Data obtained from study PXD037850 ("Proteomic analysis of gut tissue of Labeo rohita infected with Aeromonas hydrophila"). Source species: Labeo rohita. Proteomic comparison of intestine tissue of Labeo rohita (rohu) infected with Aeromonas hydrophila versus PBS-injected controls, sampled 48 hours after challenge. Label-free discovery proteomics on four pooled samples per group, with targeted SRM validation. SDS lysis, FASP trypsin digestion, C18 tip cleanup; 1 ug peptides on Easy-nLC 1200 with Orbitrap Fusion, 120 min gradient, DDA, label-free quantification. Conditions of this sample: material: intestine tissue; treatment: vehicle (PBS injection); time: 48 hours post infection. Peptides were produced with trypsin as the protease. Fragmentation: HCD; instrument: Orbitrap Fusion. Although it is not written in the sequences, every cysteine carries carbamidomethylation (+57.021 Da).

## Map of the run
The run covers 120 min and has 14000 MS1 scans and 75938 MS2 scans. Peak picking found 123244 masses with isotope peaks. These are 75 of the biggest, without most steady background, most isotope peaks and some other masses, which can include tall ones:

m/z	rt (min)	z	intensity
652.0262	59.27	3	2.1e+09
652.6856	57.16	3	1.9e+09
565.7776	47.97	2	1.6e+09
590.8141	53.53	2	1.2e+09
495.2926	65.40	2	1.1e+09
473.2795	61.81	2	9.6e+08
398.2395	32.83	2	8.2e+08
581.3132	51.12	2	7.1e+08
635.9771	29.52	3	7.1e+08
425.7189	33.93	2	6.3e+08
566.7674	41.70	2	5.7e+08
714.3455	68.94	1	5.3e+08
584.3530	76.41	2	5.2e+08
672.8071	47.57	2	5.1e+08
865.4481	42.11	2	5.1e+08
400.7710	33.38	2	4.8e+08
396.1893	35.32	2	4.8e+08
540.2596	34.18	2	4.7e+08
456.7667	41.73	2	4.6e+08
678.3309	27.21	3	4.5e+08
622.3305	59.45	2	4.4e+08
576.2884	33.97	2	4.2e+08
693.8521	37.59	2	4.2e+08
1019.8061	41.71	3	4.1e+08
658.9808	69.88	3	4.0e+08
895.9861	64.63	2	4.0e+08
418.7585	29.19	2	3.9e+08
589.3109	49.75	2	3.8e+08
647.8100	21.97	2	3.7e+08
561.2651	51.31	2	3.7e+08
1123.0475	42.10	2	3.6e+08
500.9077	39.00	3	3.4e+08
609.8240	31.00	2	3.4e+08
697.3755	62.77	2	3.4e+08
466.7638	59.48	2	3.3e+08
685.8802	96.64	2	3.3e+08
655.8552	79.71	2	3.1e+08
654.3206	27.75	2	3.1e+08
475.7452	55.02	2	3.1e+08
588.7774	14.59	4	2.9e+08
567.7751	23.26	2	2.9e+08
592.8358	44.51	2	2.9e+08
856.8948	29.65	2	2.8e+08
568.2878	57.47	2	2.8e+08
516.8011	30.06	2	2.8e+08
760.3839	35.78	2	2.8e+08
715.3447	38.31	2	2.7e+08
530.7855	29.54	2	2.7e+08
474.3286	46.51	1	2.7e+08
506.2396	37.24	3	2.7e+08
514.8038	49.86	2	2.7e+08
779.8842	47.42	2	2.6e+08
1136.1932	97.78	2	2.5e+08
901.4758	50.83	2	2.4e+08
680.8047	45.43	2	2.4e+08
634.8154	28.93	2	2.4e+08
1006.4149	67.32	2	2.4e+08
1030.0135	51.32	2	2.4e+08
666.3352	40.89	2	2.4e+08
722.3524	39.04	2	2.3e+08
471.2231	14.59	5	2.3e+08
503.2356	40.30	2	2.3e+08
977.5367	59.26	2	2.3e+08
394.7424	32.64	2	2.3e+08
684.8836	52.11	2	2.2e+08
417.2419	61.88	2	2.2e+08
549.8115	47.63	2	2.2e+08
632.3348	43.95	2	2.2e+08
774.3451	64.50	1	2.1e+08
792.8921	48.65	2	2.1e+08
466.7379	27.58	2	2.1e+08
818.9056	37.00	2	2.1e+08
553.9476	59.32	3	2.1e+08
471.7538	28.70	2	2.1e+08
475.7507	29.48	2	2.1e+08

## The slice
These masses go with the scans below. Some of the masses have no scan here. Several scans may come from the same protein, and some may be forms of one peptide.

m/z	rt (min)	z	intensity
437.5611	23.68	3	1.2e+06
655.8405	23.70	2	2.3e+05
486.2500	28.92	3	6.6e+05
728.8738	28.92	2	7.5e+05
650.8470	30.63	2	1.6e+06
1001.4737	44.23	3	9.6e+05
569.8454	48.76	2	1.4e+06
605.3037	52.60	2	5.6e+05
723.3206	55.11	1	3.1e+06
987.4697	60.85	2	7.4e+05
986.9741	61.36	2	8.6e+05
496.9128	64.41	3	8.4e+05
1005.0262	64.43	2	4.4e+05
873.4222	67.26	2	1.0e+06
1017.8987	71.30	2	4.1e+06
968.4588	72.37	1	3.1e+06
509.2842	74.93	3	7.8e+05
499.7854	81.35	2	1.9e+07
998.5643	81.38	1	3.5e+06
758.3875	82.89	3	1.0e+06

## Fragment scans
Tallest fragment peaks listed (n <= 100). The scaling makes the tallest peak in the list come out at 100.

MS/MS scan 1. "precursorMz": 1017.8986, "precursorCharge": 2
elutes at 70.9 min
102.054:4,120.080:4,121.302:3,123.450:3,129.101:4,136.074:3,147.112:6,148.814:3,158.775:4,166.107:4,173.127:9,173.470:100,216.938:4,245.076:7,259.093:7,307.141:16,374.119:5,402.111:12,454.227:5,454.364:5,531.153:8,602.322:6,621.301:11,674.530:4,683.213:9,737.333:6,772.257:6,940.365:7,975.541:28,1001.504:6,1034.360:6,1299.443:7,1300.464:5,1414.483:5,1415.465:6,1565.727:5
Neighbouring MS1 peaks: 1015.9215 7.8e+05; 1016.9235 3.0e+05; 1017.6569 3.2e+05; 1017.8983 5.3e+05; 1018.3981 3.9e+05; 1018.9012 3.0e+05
Peak annotations: 259.093 b2, 147.112 y1, 1300.464 b11, 129.101 y1-18, 102.054 a1
Suggested sequence: EEASEEHTEEESEEQDK
Match confidence: toss-up, 60%
Other possibilities: n/a
Source protein: Retinitis pigmentosa 1-like 1 protein (H4Q32_014661, A0ABQ8LPM2), if the peptide is right

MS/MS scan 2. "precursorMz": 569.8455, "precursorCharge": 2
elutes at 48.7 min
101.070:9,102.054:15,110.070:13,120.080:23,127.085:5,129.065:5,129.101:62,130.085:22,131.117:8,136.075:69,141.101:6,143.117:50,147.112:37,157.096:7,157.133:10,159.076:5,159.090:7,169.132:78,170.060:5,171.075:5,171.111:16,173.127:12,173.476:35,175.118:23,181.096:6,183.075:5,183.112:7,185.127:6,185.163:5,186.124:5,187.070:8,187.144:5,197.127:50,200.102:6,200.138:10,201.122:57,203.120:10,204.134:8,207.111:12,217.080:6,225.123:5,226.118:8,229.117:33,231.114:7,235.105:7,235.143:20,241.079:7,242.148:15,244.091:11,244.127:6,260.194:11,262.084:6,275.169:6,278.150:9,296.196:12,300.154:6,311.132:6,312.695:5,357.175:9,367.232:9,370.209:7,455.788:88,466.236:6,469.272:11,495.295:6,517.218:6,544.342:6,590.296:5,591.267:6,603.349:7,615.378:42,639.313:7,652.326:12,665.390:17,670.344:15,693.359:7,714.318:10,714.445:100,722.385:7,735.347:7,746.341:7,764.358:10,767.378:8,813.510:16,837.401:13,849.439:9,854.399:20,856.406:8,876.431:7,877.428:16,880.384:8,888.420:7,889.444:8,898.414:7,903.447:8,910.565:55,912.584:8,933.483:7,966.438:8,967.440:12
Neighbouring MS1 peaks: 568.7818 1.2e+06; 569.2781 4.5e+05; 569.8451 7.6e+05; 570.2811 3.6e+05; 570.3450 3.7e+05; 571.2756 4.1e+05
Peak annotations: 714.445 y7, 455.788 y9^2+, 129.101 y1-18, 201.122 a2, 910.565 y9, 615.378 y6, 147.112 y1, 229.117 b2, 130.085 y1-17, 813.510 y8, 102.054 immonium E, 296.196 PVV internal, 367.232 PVVA internal, 101.070 immonium Q, 370.209 AQVA internal, 544.342 y5
Suggested sequence: VEPVVAQVAVK
Match confidence: near certain, 99%
Other possibilities: n/a
Source protein: Ribosome-binding protein 1 (H4Q32_000266, A0ABQ8LK46)

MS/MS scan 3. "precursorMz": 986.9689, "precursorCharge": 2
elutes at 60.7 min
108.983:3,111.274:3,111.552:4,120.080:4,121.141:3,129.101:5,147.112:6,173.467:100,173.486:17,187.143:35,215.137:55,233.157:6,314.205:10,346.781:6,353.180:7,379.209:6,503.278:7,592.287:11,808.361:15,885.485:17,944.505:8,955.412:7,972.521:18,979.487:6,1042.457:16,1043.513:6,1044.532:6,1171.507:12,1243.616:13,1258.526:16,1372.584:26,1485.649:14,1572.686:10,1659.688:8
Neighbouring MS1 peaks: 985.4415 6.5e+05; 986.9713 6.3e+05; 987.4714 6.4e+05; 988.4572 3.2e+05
Peak annotations: 215.137 b2, 187.143 a2, 1372.584 y12, 1042.457 y9, 1258.526 y11, 808.361 y7, 1485.649 y13, 1171.507 y10, 592.287 y5, 1572.686 y14, 314.205 b3, 147.112 y1, 129.101 y1-18, 120.080 immonium F
Suggested sequence: TLVSSLNSESFSESETQK
Match confidence: near certain, 99%
Other possibilities: n/a
Source protein: Ribosome-binding protein 1 (H4Q32_000266, A0ABQ8LK46)

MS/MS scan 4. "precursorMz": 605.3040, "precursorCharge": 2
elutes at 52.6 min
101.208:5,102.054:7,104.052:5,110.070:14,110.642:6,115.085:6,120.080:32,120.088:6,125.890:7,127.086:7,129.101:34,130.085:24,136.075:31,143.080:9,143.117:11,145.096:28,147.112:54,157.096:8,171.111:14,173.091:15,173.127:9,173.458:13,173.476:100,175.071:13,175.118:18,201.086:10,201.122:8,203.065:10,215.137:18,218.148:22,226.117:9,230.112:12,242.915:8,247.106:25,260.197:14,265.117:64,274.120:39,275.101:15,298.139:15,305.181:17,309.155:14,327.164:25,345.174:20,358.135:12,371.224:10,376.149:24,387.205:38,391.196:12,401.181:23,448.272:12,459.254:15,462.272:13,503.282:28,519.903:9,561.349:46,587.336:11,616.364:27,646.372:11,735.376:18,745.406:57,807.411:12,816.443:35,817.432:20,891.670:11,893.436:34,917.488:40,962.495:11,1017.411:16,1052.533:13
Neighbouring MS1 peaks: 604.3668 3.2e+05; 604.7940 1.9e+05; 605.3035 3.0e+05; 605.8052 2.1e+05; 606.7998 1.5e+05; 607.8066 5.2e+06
Peak annotations: 265.117 a2, 745.406 y6, 147.112 y1, 917.488 y8, 816.443 y7, 129.101 y1-18, 136.075 immonium Y, 503.282 y4, 616.364 y5, 376.149 b3-18, 130.085 y1-17, 275.101 b2-18, 459.254 y8^2+, 260.197 y2, 371.224 y3-17, 102.054 a1
Suggested sequence: EYTAEIDQLK
Match confidence: near certain, 99%
Other possibilities: n/a
Source protein: Ribosome-binding protein 1 (H4Q32_000266, A0ABQ8LK46)

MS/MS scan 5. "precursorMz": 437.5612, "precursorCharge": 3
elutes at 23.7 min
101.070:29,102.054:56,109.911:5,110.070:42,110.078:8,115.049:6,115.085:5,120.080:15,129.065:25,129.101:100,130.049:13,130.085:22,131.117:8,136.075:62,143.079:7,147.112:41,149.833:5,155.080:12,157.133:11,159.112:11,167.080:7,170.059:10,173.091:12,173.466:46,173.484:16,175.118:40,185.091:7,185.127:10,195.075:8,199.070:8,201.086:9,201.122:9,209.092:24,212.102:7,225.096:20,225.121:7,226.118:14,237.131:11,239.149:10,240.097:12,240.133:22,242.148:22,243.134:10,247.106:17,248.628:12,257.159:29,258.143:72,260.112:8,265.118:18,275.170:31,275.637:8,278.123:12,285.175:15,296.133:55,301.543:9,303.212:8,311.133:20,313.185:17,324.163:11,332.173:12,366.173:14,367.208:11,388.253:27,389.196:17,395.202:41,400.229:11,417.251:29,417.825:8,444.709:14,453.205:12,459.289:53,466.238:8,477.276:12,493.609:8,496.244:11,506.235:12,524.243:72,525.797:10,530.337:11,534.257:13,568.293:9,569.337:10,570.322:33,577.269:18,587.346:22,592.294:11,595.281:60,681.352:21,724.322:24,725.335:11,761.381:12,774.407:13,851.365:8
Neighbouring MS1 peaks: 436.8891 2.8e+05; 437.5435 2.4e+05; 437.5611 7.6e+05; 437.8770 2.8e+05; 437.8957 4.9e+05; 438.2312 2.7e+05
Peak annotations: 129.101 y1-18, 258.143 y2-17, 524.243 b5, 595.281 b6, 102.054 immonium E, 296.133 b3, 459.289 y4, 110.070 immonium H, 395.202 b4, 147.112 y1, 570.322 y5-17, 275.170 y2, 257.159 y2-18, 101.070 immonium Q, 388.253 y3, 724.322 b7, 587.346 y5, 130.085 y1-17, 577.269 b6-18, 313.185 QAL internal, 366.173 HVE internal, 506.235 b5-18, 278.123 b3-18, 453.205 b9-18^2+, 324.163 SHV internal, 367.208 a4, 496.244 a5
Suggested sequence: ASHVEAEQALQK
Match confidence: near certain, 99%
Other possibilities: n/a
Source protein: Ribosome-binding protein 1 (H4Q32_000266, A0ABQ8LK46)

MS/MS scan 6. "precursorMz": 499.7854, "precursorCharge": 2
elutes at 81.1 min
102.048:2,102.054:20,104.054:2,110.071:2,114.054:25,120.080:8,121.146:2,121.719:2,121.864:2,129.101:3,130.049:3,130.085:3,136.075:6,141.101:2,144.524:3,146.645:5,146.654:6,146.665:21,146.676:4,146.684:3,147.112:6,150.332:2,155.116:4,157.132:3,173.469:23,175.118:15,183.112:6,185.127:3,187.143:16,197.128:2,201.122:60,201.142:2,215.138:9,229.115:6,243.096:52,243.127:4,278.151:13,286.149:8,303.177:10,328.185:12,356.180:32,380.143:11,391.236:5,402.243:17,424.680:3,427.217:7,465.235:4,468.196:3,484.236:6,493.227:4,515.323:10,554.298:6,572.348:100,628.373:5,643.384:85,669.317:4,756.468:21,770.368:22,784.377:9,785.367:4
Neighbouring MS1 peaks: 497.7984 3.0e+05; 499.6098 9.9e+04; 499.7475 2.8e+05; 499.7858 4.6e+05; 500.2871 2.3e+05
Peak annotations: 572.348 y5, 643.384 y6, 243.096 b2, 356.180 b3, 756.468 y7, 102.054 immonium E, 175.118 y1, 328.185 a3, 427.217 b4, 185.127 AL internal, 157.132 AL-28 internal
Suggested sequence: (+42.01)-EALAIQGVR
Match confidence: very likely, 95%
Other possibilities: n/a
Source protein: Uncharacterized protein (ROHU_019615, A0A498N502)

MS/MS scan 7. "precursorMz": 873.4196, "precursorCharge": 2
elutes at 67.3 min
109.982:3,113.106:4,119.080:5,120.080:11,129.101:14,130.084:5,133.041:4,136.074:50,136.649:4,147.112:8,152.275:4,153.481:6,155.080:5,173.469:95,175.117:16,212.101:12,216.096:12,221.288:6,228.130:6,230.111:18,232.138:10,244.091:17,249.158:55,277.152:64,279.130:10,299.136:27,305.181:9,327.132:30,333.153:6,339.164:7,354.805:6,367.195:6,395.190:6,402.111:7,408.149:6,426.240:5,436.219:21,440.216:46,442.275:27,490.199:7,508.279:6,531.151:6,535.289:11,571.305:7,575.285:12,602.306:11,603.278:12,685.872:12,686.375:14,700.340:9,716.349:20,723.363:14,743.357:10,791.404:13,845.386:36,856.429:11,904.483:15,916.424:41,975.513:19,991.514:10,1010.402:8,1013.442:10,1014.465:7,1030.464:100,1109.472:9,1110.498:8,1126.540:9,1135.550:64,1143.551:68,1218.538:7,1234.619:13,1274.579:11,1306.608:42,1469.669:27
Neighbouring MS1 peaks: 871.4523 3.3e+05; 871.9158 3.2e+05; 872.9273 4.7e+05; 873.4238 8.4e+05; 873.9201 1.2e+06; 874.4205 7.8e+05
Peak annotations: 1030.464 y9, 1143.551 y10, 277.152 b2, 249.158 a2, 136.074 immonium Y, 440.216 b3, 1306.608 y11, 916.424 y8, 845.386 y7, 327.132 YY internal, 442.275 y4, 299.136 YY-28 internal, 1469.669 y12, 716.349 y6, 244.091 EN internal, 175.117 y1, 575.285 a4, 603.278 b4, 216.096 EN-28 internal, 602.306 y5, 1013.442 b8-17, 155.080 PG internal, 133.041 immonium C(cam)
Suggested sequence: IYYYLNAENCPGLR
Match confidence: near certain, 99%
Other possibilities: n/a
Source protein: Caspase a (H4Q32_017299, A0ABQ8LXJ3)

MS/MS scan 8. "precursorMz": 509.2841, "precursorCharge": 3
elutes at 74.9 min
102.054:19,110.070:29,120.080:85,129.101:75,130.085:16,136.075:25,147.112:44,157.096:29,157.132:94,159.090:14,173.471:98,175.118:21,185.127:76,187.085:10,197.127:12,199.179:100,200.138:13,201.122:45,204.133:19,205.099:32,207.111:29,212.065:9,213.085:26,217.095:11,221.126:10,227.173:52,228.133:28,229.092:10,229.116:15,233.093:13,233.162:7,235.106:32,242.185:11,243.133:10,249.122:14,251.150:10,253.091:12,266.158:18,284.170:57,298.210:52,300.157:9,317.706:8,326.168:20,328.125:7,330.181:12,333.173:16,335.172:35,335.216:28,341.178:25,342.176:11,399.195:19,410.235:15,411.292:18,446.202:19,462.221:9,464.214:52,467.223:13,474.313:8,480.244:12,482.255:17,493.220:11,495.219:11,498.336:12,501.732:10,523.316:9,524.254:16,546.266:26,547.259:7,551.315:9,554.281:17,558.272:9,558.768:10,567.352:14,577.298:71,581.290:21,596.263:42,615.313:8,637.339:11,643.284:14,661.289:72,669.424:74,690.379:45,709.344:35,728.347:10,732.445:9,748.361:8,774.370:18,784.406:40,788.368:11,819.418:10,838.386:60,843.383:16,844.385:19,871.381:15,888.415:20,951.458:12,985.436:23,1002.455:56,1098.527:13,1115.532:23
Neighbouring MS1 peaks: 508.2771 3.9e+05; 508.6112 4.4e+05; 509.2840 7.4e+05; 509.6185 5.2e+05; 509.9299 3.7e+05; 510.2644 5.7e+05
Peak annotations: 157.132 a2, 120.080 immonium F, 185.127 b2, 129.101 y1-18, 661.289 y5, 284.170 y2, 1002.455 y8, 298.210 b3, 147.112 y1, 110.070 immonium H, 546.266 y4, 1115.532 y9, 985.436 y8-17, 888.415 y7, 399.195 y3, 411.292 b4, 774.370 y6, 266.158 y2-18, 130.085 y1-17, 871.381 y7-17, 643.284 y5-18, 342.176 INN internal, 493.220 y8-17^2+, 558.768 y9^2+ M+1, 501.732 y8^2+, 558.272 y9^2+
Suggested sequence: LALLINNIDFDHK
Match confidence: near certain, 99%
Other possibilities: n/a
Source protein: Caspase a (H4Q32_017299, A0ABQ8LXJ3)
Probably mixed in: TLHDELEIIEGMK/3 at m/z 509.93, with 335.172 y3, 464.214 y4, 467.223 b4, 577.298 y5, 596.263 b5, 690.379 y6, 709.344 b6, 819.418 y7, 838.386 b7

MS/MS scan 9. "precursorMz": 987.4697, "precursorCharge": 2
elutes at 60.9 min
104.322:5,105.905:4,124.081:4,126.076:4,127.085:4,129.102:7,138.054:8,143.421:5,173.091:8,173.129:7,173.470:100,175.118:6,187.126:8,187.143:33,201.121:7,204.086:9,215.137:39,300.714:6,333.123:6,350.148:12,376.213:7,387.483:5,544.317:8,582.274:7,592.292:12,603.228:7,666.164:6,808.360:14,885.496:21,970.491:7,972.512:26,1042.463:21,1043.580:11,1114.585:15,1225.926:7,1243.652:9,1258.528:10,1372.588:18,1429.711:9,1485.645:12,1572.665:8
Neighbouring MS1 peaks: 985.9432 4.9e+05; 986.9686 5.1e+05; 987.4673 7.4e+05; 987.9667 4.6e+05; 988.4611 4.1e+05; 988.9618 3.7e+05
Peak annotations: 215.137 b2, 187.143 a2, 1042.463 y9, 1372.588 y12, 808.360 y7, 1485.645 y13, 592.292 y5, 1258.528 y11, 1572.665 y14, 129.102 y1-18, 376.213 y3
Suggested sequence: TLVSSLNSESFSESETQK with an M+1 precursor
Match confidence: very likely, 90%
Other possibilities: n/a
Source protein: Ribosome-binding protein 1 (H4Q32_000266, A0ABQ8LK46)

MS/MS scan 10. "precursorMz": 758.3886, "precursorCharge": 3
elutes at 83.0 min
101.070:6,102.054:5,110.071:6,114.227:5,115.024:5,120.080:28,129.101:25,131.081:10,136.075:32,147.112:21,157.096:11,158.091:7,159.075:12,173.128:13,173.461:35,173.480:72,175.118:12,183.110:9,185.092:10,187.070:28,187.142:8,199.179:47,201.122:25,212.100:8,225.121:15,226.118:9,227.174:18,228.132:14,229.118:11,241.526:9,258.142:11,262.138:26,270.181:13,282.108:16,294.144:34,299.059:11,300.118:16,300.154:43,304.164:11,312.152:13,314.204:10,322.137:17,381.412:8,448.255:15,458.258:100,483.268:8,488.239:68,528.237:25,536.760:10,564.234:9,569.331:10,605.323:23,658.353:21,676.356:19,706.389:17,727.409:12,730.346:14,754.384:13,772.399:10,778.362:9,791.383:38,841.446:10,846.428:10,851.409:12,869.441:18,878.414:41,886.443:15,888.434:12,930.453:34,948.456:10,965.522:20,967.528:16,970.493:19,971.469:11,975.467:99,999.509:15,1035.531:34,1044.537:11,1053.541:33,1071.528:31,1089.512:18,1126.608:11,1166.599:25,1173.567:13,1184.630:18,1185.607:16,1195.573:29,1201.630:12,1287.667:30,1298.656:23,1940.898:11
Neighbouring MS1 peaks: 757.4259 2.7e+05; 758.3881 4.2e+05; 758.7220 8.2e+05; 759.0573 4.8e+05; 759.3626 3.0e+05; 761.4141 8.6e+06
Peak annotations: 458.258 y4, 975.467 y9, 488.239 y9^2+, 199.179 IL-28 internal, 300.154 b3, 878.414 y8, 791.383 y7, 1035.531 y19-17^2+, 1053.541 b10-18, 136.075 immonium Y, 1071.528 b10, 120.080 immonium F, 187.070 b2, 262.138 y2, 1166.599 b11-18, 129.101 y1-18, 605.323 y5, 1298.656 b12, 658.353 y6-18, 147.112 y1, 676.356 y6, 970.493 b9, 1184.630 b11, 227.174 IL internal, 1089.512 y10, 869.441 b8, 706.389 b7, 282.108 PSD-18 internal, 300.118 PSD internal, 228.132 LN internal, 270.181 LGV internal, 312.152 PVD internal, 159.075 a2, 157.096 GV internal, 569.331 b6, 185.092 PS internal, 841.446 a8, 948.456 b18-17^2+, 212.100 NP internal, 110.071 immonium H
Suggested sequence: DAILGVHYTTLNPSDAFPVDK
Match confidence: near certain, 99%
Other possibilities: n/a
Source protein: Caspase a (H4Q32_017299, A0ABQ8LXJ3)

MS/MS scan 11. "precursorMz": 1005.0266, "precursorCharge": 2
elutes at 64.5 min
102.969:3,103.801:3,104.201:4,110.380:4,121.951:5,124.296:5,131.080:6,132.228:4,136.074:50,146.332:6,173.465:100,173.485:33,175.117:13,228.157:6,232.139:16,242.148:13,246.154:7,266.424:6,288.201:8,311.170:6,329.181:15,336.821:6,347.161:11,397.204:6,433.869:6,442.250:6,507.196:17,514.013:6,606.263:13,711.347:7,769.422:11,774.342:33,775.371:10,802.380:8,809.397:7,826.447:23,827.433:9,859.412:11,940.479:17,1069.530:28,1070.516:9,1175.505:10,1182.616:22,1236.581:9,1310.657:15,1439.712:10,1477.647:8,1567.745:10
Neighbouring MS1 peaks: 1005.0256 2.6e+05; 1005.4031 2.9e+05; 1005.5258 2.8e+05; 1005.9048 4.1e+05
Peak annotations: 1069.530 y10, 826.447 y8, 1182.616 y11, 940.479 y9, 329.181 b3, 1310.657 y12, 175.117 y1, 242.148 b2, 769.422 y7, 1439.712 y13, 775.371 y14-18^2+, 809.397 b7-18, 711.347 y13-18^2+, 246.154 y2, 311.170 b3-18
Suggested sequence: IQSLQEQLENGPNAQLAR
Match confidence: near certain, 99%
Other possibilities: n/a
Source protein: Ribosome-binding protein 1 (H4Q32_000266, A0ABQ8LK46)

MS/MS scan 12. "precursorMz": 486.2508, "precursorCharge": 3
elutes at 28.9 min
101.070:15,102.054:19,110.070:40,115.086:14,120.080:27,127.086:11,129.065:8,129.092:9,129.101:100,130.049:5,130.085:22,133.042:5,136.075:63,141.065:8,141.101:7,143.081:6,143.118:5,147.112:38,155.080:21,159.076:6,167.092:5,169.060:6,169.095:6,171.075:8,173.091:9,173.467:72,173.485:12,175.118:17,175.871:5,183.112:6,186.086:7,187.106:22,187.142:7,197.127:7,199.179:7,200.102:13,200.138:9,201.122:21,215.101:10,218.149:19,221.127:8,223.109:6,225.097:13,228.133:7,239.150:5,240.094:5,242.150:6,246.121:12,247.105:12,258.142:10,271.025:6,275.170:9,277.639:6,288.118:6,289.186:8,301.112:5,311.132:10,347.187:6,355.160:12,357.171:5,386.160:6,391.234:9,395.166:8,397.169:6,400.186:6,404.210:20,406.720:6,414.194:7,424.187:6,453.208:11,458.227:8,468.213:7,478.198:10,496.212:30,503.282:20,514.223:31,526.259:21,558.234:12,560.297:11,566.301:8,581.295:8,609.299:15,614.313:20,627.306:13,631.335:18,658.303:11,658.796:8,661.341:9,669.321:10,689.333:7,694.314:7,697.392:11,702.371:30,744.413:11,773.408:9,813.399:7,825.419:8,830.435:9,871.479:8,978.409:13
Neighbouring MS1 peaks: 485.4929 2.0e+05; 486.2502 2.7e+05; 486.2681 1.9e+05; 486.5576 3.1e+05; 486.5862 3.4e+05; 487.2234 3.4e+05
Peak annotations: 129.101 y1-18, 110.070 immonium H, 147.112 y1, 514.223 b5, 702.371 y7, 496.212 b5-18, 130.085 y1-17, 201.122 y2-17, 404.210 y4, 503.282 y5, 614.313 y6-17, 218.149 y2, 631.335 y6, 101.070 immonium Q, 609.299 b6-18, 225.097 b2, 627.306 b6, 830.435 y8, 200.138 y2-18, 395.166 b4-18, 289.186 y3, 813.399 y8-17, 414.194 AQVD internal, 406.720 y8-18^2+
Suggested sequence: HSSTTLQAQVDAAK
Match confidence: near certain, 99%
Other possibilities: n/a
Source protein: Ribosome-binding protein 1 (H4Q32_000266, A0ABQ8LK46)

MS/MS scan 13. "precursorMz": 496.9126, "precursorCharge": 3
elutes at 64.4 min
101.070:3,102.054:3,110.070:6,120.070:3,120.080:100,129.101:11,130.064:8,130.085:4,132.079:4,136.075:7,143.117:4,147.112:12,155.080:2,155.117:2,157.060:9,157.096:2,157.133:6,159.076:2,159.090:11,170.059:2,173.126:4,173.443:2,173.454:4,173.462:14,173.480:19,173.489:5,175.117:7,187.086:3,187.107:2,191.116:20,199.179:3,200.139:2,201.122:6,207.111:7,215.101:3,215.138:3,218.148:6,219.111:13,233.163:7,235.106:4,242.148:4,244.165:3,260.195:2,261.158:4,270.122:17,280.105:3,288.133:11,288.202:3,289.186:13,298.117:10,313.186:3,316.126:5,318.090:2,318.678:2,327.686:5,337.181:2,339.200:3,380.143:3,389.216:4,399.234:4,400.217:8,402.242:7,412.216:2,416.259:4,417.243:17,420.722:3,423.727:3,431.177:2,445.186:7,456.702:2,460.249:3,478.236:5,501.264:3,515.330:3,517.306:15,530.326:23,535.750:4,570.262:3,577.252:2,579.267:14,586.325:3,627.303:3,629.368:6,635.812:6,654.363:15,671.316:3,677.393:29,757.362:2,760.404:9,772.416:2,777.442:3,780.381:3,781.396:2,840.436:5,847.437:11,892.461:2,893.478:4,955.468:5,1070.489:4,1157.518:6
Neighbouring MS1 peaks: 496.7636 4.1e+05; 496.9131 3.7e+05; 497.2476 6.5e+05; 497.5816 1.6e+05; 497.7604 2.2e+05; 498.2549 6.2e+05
Peak annotations: 120.080 immonium F, 191.116 a2, 517.306 y4, 654.363 y5, 579.267 y9^2+, 219.111 b2, 159.090 immonium W, 175.117 y1, 635.812 y10^2+, 1157.518 y9, 110.070 immonium H, 327.686 y5^2+, 840.436 y6, 955.468 y7, 478.236 y7^2+, 416.259 y3, 399.234 y3-17, 1070.489 y8, 535.750 y8^2+, 627.303 y10-17^2+, 420.722 y6^2+, 671.316 y11^2+, 288.202 y2, 570.262 y9-18^2+, 101.070 immonium Q, 318.678 y5-18^2+, 318.090 SDD internal, 412.216 y6-17^2+, 431.177 LSDD internal
Suggested sequence: FALSDDWHTQLR
Match confidence: near certain, 99%
Other possibilities: n/a
Source protein: Caspase a (H4Q32_017299, A0ABQ8LXJ3)
Probably mixed in: EWFLQAAK/2 at m/z 496.76, with 147.112 y1, 218.148 y2, 289.186 y3, 316.126 b2, 417.243 y4, 530.326 y5, 677.393 y6

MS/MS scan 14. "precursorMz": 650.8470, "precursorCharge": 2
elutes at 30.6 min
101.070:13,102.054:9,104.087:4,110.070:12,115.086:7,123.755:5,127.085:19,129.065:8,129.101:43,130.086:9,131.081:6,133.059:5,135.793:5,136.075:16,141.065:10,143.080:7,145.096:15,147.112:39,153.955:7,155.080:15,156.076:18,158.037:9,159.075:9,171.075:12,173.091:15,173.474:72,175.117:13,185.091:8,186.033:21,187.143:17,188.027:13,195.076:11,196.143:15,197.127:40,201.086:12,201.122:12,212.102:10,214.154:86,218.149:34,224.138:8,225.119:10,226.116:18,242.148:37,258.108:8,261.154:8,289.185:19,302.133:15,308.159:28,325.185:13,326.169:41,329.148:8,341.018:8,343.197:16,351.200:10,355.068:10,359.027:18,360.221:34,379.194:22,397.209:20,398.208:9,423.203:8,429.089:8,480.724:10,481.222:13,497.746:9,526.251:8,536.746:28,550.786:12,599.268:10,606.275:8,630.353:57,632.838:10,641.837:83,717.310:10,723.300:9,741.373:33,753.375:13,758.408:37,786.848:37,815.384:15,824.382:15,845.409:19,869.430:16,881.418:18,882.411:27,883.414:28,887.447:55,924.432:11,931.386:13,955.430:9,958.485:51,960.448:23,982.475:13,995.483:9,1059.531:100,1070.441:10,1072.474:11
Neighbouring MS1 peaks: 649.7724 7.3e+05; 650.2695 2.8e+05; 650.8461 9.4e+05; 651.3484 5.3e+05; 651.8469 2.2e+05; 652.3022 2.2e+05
Peak annotations: 1059.531 y11, 214.154 a2, 641.837 precursor-18^2+, 630.353 y7, 887.447 y9, 958.485 y10, 129.101 y1-18, 326.169 b3-17, 147.112 y1, 242.148 b2, 758.408 y8, 218.149 y2, 360.221 y4, 741.373 y8-17, 397.209 b4-17, 289.185 y3, 343.197 b3, 869.430 y9-18, 145.096 TA-28 internal, 824.382 b8-18, 302.133 TAE internal, 173.091 TA internal, 155.080 TA-18 internal, 325.185 b3-18, 101.070 a1, 201.086 AE internal, 201.122 y2-17, 924.432 b9-17, 225.119 b2-17, 130.086 y1-17, 102.054 immonium E, 995.483 b10-17, 224.138 b2-18, 526.251 b5-17, 258.108 EQ internal, 115.086 AA-28 internal, 143.080 AA internal
Suggested sequence: QLTAEQGNVAAAK
Match confidence: near certain, 99%
Other possibilities: n/a
Source protein: Ribosome-binding protein 1 (H4Q32_000266, A0ABQ8LK46)

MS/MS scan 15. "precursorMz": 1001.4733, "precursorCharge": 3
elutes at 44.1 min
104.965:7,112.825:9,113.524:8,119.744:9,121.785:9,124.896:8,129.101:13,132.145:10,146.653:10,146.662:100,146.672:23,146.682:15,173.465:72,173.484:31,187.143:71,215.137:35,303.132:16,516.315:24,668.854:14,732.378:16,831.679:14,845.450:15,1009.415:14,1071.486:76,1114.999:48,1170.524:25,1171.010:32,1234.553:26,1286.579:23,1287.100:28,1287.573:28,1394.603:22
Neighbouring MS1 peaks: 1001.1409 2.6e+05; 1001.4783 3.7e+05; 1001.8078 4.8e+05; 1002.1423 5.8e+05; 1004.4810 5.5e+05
Peak annotations: 1071.486 y19^2+, 187.143 a2, 1114.999 y20^2+, 215.137 b2, 1170.524 y21-17^2+, 516.315 y4, 1286.579 y23^2+, 732.378 y6, 845.450 y7, 129.101 y1-18
Suggested sequence: TLTNSQQSPAEQQHTESSSDLTDLQQK with an M+1 precursor
Match confidence: toss-up, 60%
Other possibilities: n/a
Source protein: Ribosome-binding protein 1 (H4Q32_000266, A0ABQ8LK46), if the peptide is right

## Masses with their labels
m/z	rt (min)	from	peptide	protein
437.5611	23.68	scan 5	ASHVEAEQALQK	Ribosome-binding protein 1 (A0ABQ8LK46)
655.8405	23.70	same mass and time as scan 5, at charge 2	ASHVEAEQALQK	Ribosome-binding protein 1 (A0ABQ8LK46)
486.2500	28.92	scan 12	HSSTTLQAQVDAAK	Ribosome-binding protein 1 (A0ABQ8LK46)
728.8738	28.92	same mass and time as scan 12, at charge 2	HSSTTLQAQVDAAK	Ribosome-binding protein 1 (A0ABQ8LK46)
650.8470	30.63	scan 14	QLTAEQGNVAAAK	Ribosome-binding protein 1 (A0ABQ8LK46)
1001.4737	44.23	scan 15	TLTNSQQSPAEQQHTESSSDLTDLQQK with an M+1 precursor (uncertain)	Ribosome-binding protein 1 (A0ABQ8LK46), if the peptide is right
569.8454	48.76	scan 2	VEPVVAQVAVK	Ribosome-binding protein 1 (A0ABQ8LK46)
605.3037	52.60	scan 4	EYTAEIDQLK	Ribosome-binding protein 1 (A0ABQ8LK46)
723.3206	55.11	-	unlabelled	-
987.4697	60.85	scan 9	TLVSSLNSESFSESETQK with an M+1 precursor	Ribosome-binding protein 1 (A0ABQ8LK46)
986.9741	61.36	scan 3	TLVSSLNSESFSESETQK	Ribosome-binding protein 1 (A0ABQ8LK46)
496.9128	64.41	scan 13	FALSDDWHTQLR	Caspase a (A0ABQ8LXJ3)
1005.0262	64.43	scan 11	IQSLQEQLENGPNAQLAR	Ribosome-binding protein 1 (A0ABQ8LK46)
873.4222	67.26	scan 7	IYYYLNAENCPGLR	Caspase a (A0ABQ8LXJ3)
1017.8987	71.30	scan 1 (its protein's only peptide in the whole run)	EEASEEHTEEESEEQDK (uncertain)	Retinitis pigmentosa 1-like 1 protein (A0ABQ8LPM2), if the peptide is right (rests on one peptide)
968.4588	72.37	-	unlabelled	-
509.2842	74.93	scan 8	LALLINNIDFDHK	Caspase a (A0ABQ8LXJ3)
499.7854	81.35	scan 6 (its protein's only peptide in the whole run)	(+42.01)-EALAIQGVR	Uncharacterized protein (A0A498N502) (rests on one peptide)
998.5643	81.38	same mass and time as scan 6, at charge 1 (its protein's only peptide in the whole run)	(+42.01)-EALAIQGVR	Uncharacterized protein (A0A498N502) (rests on one peptide)
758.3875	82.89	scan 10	DAILGVHYTTLNPSDAFPVDK	Caspase a (A0ABQ8LXJ3)

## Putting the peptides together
- Scans 2, 3, 4, 5, 9, 11, 12 and 14: 7 peptides of Ribosome-binding protein 1 (H4Q32_000266, A0ABQ8LK46). These scans cover residues 184-194, 243-260, 297-309, 369-386, 460-471, 485-498 and 611-620 of its 1060 residues. Scan 15 may belong here too.
- Scans 7, 8, 10 and 13: 4 peptides of Caspase a (H4Q32_017299, A0ABQ8LXJ3). These scans cover residues 139-150, 191-203 and 269-303 of its 849 residues.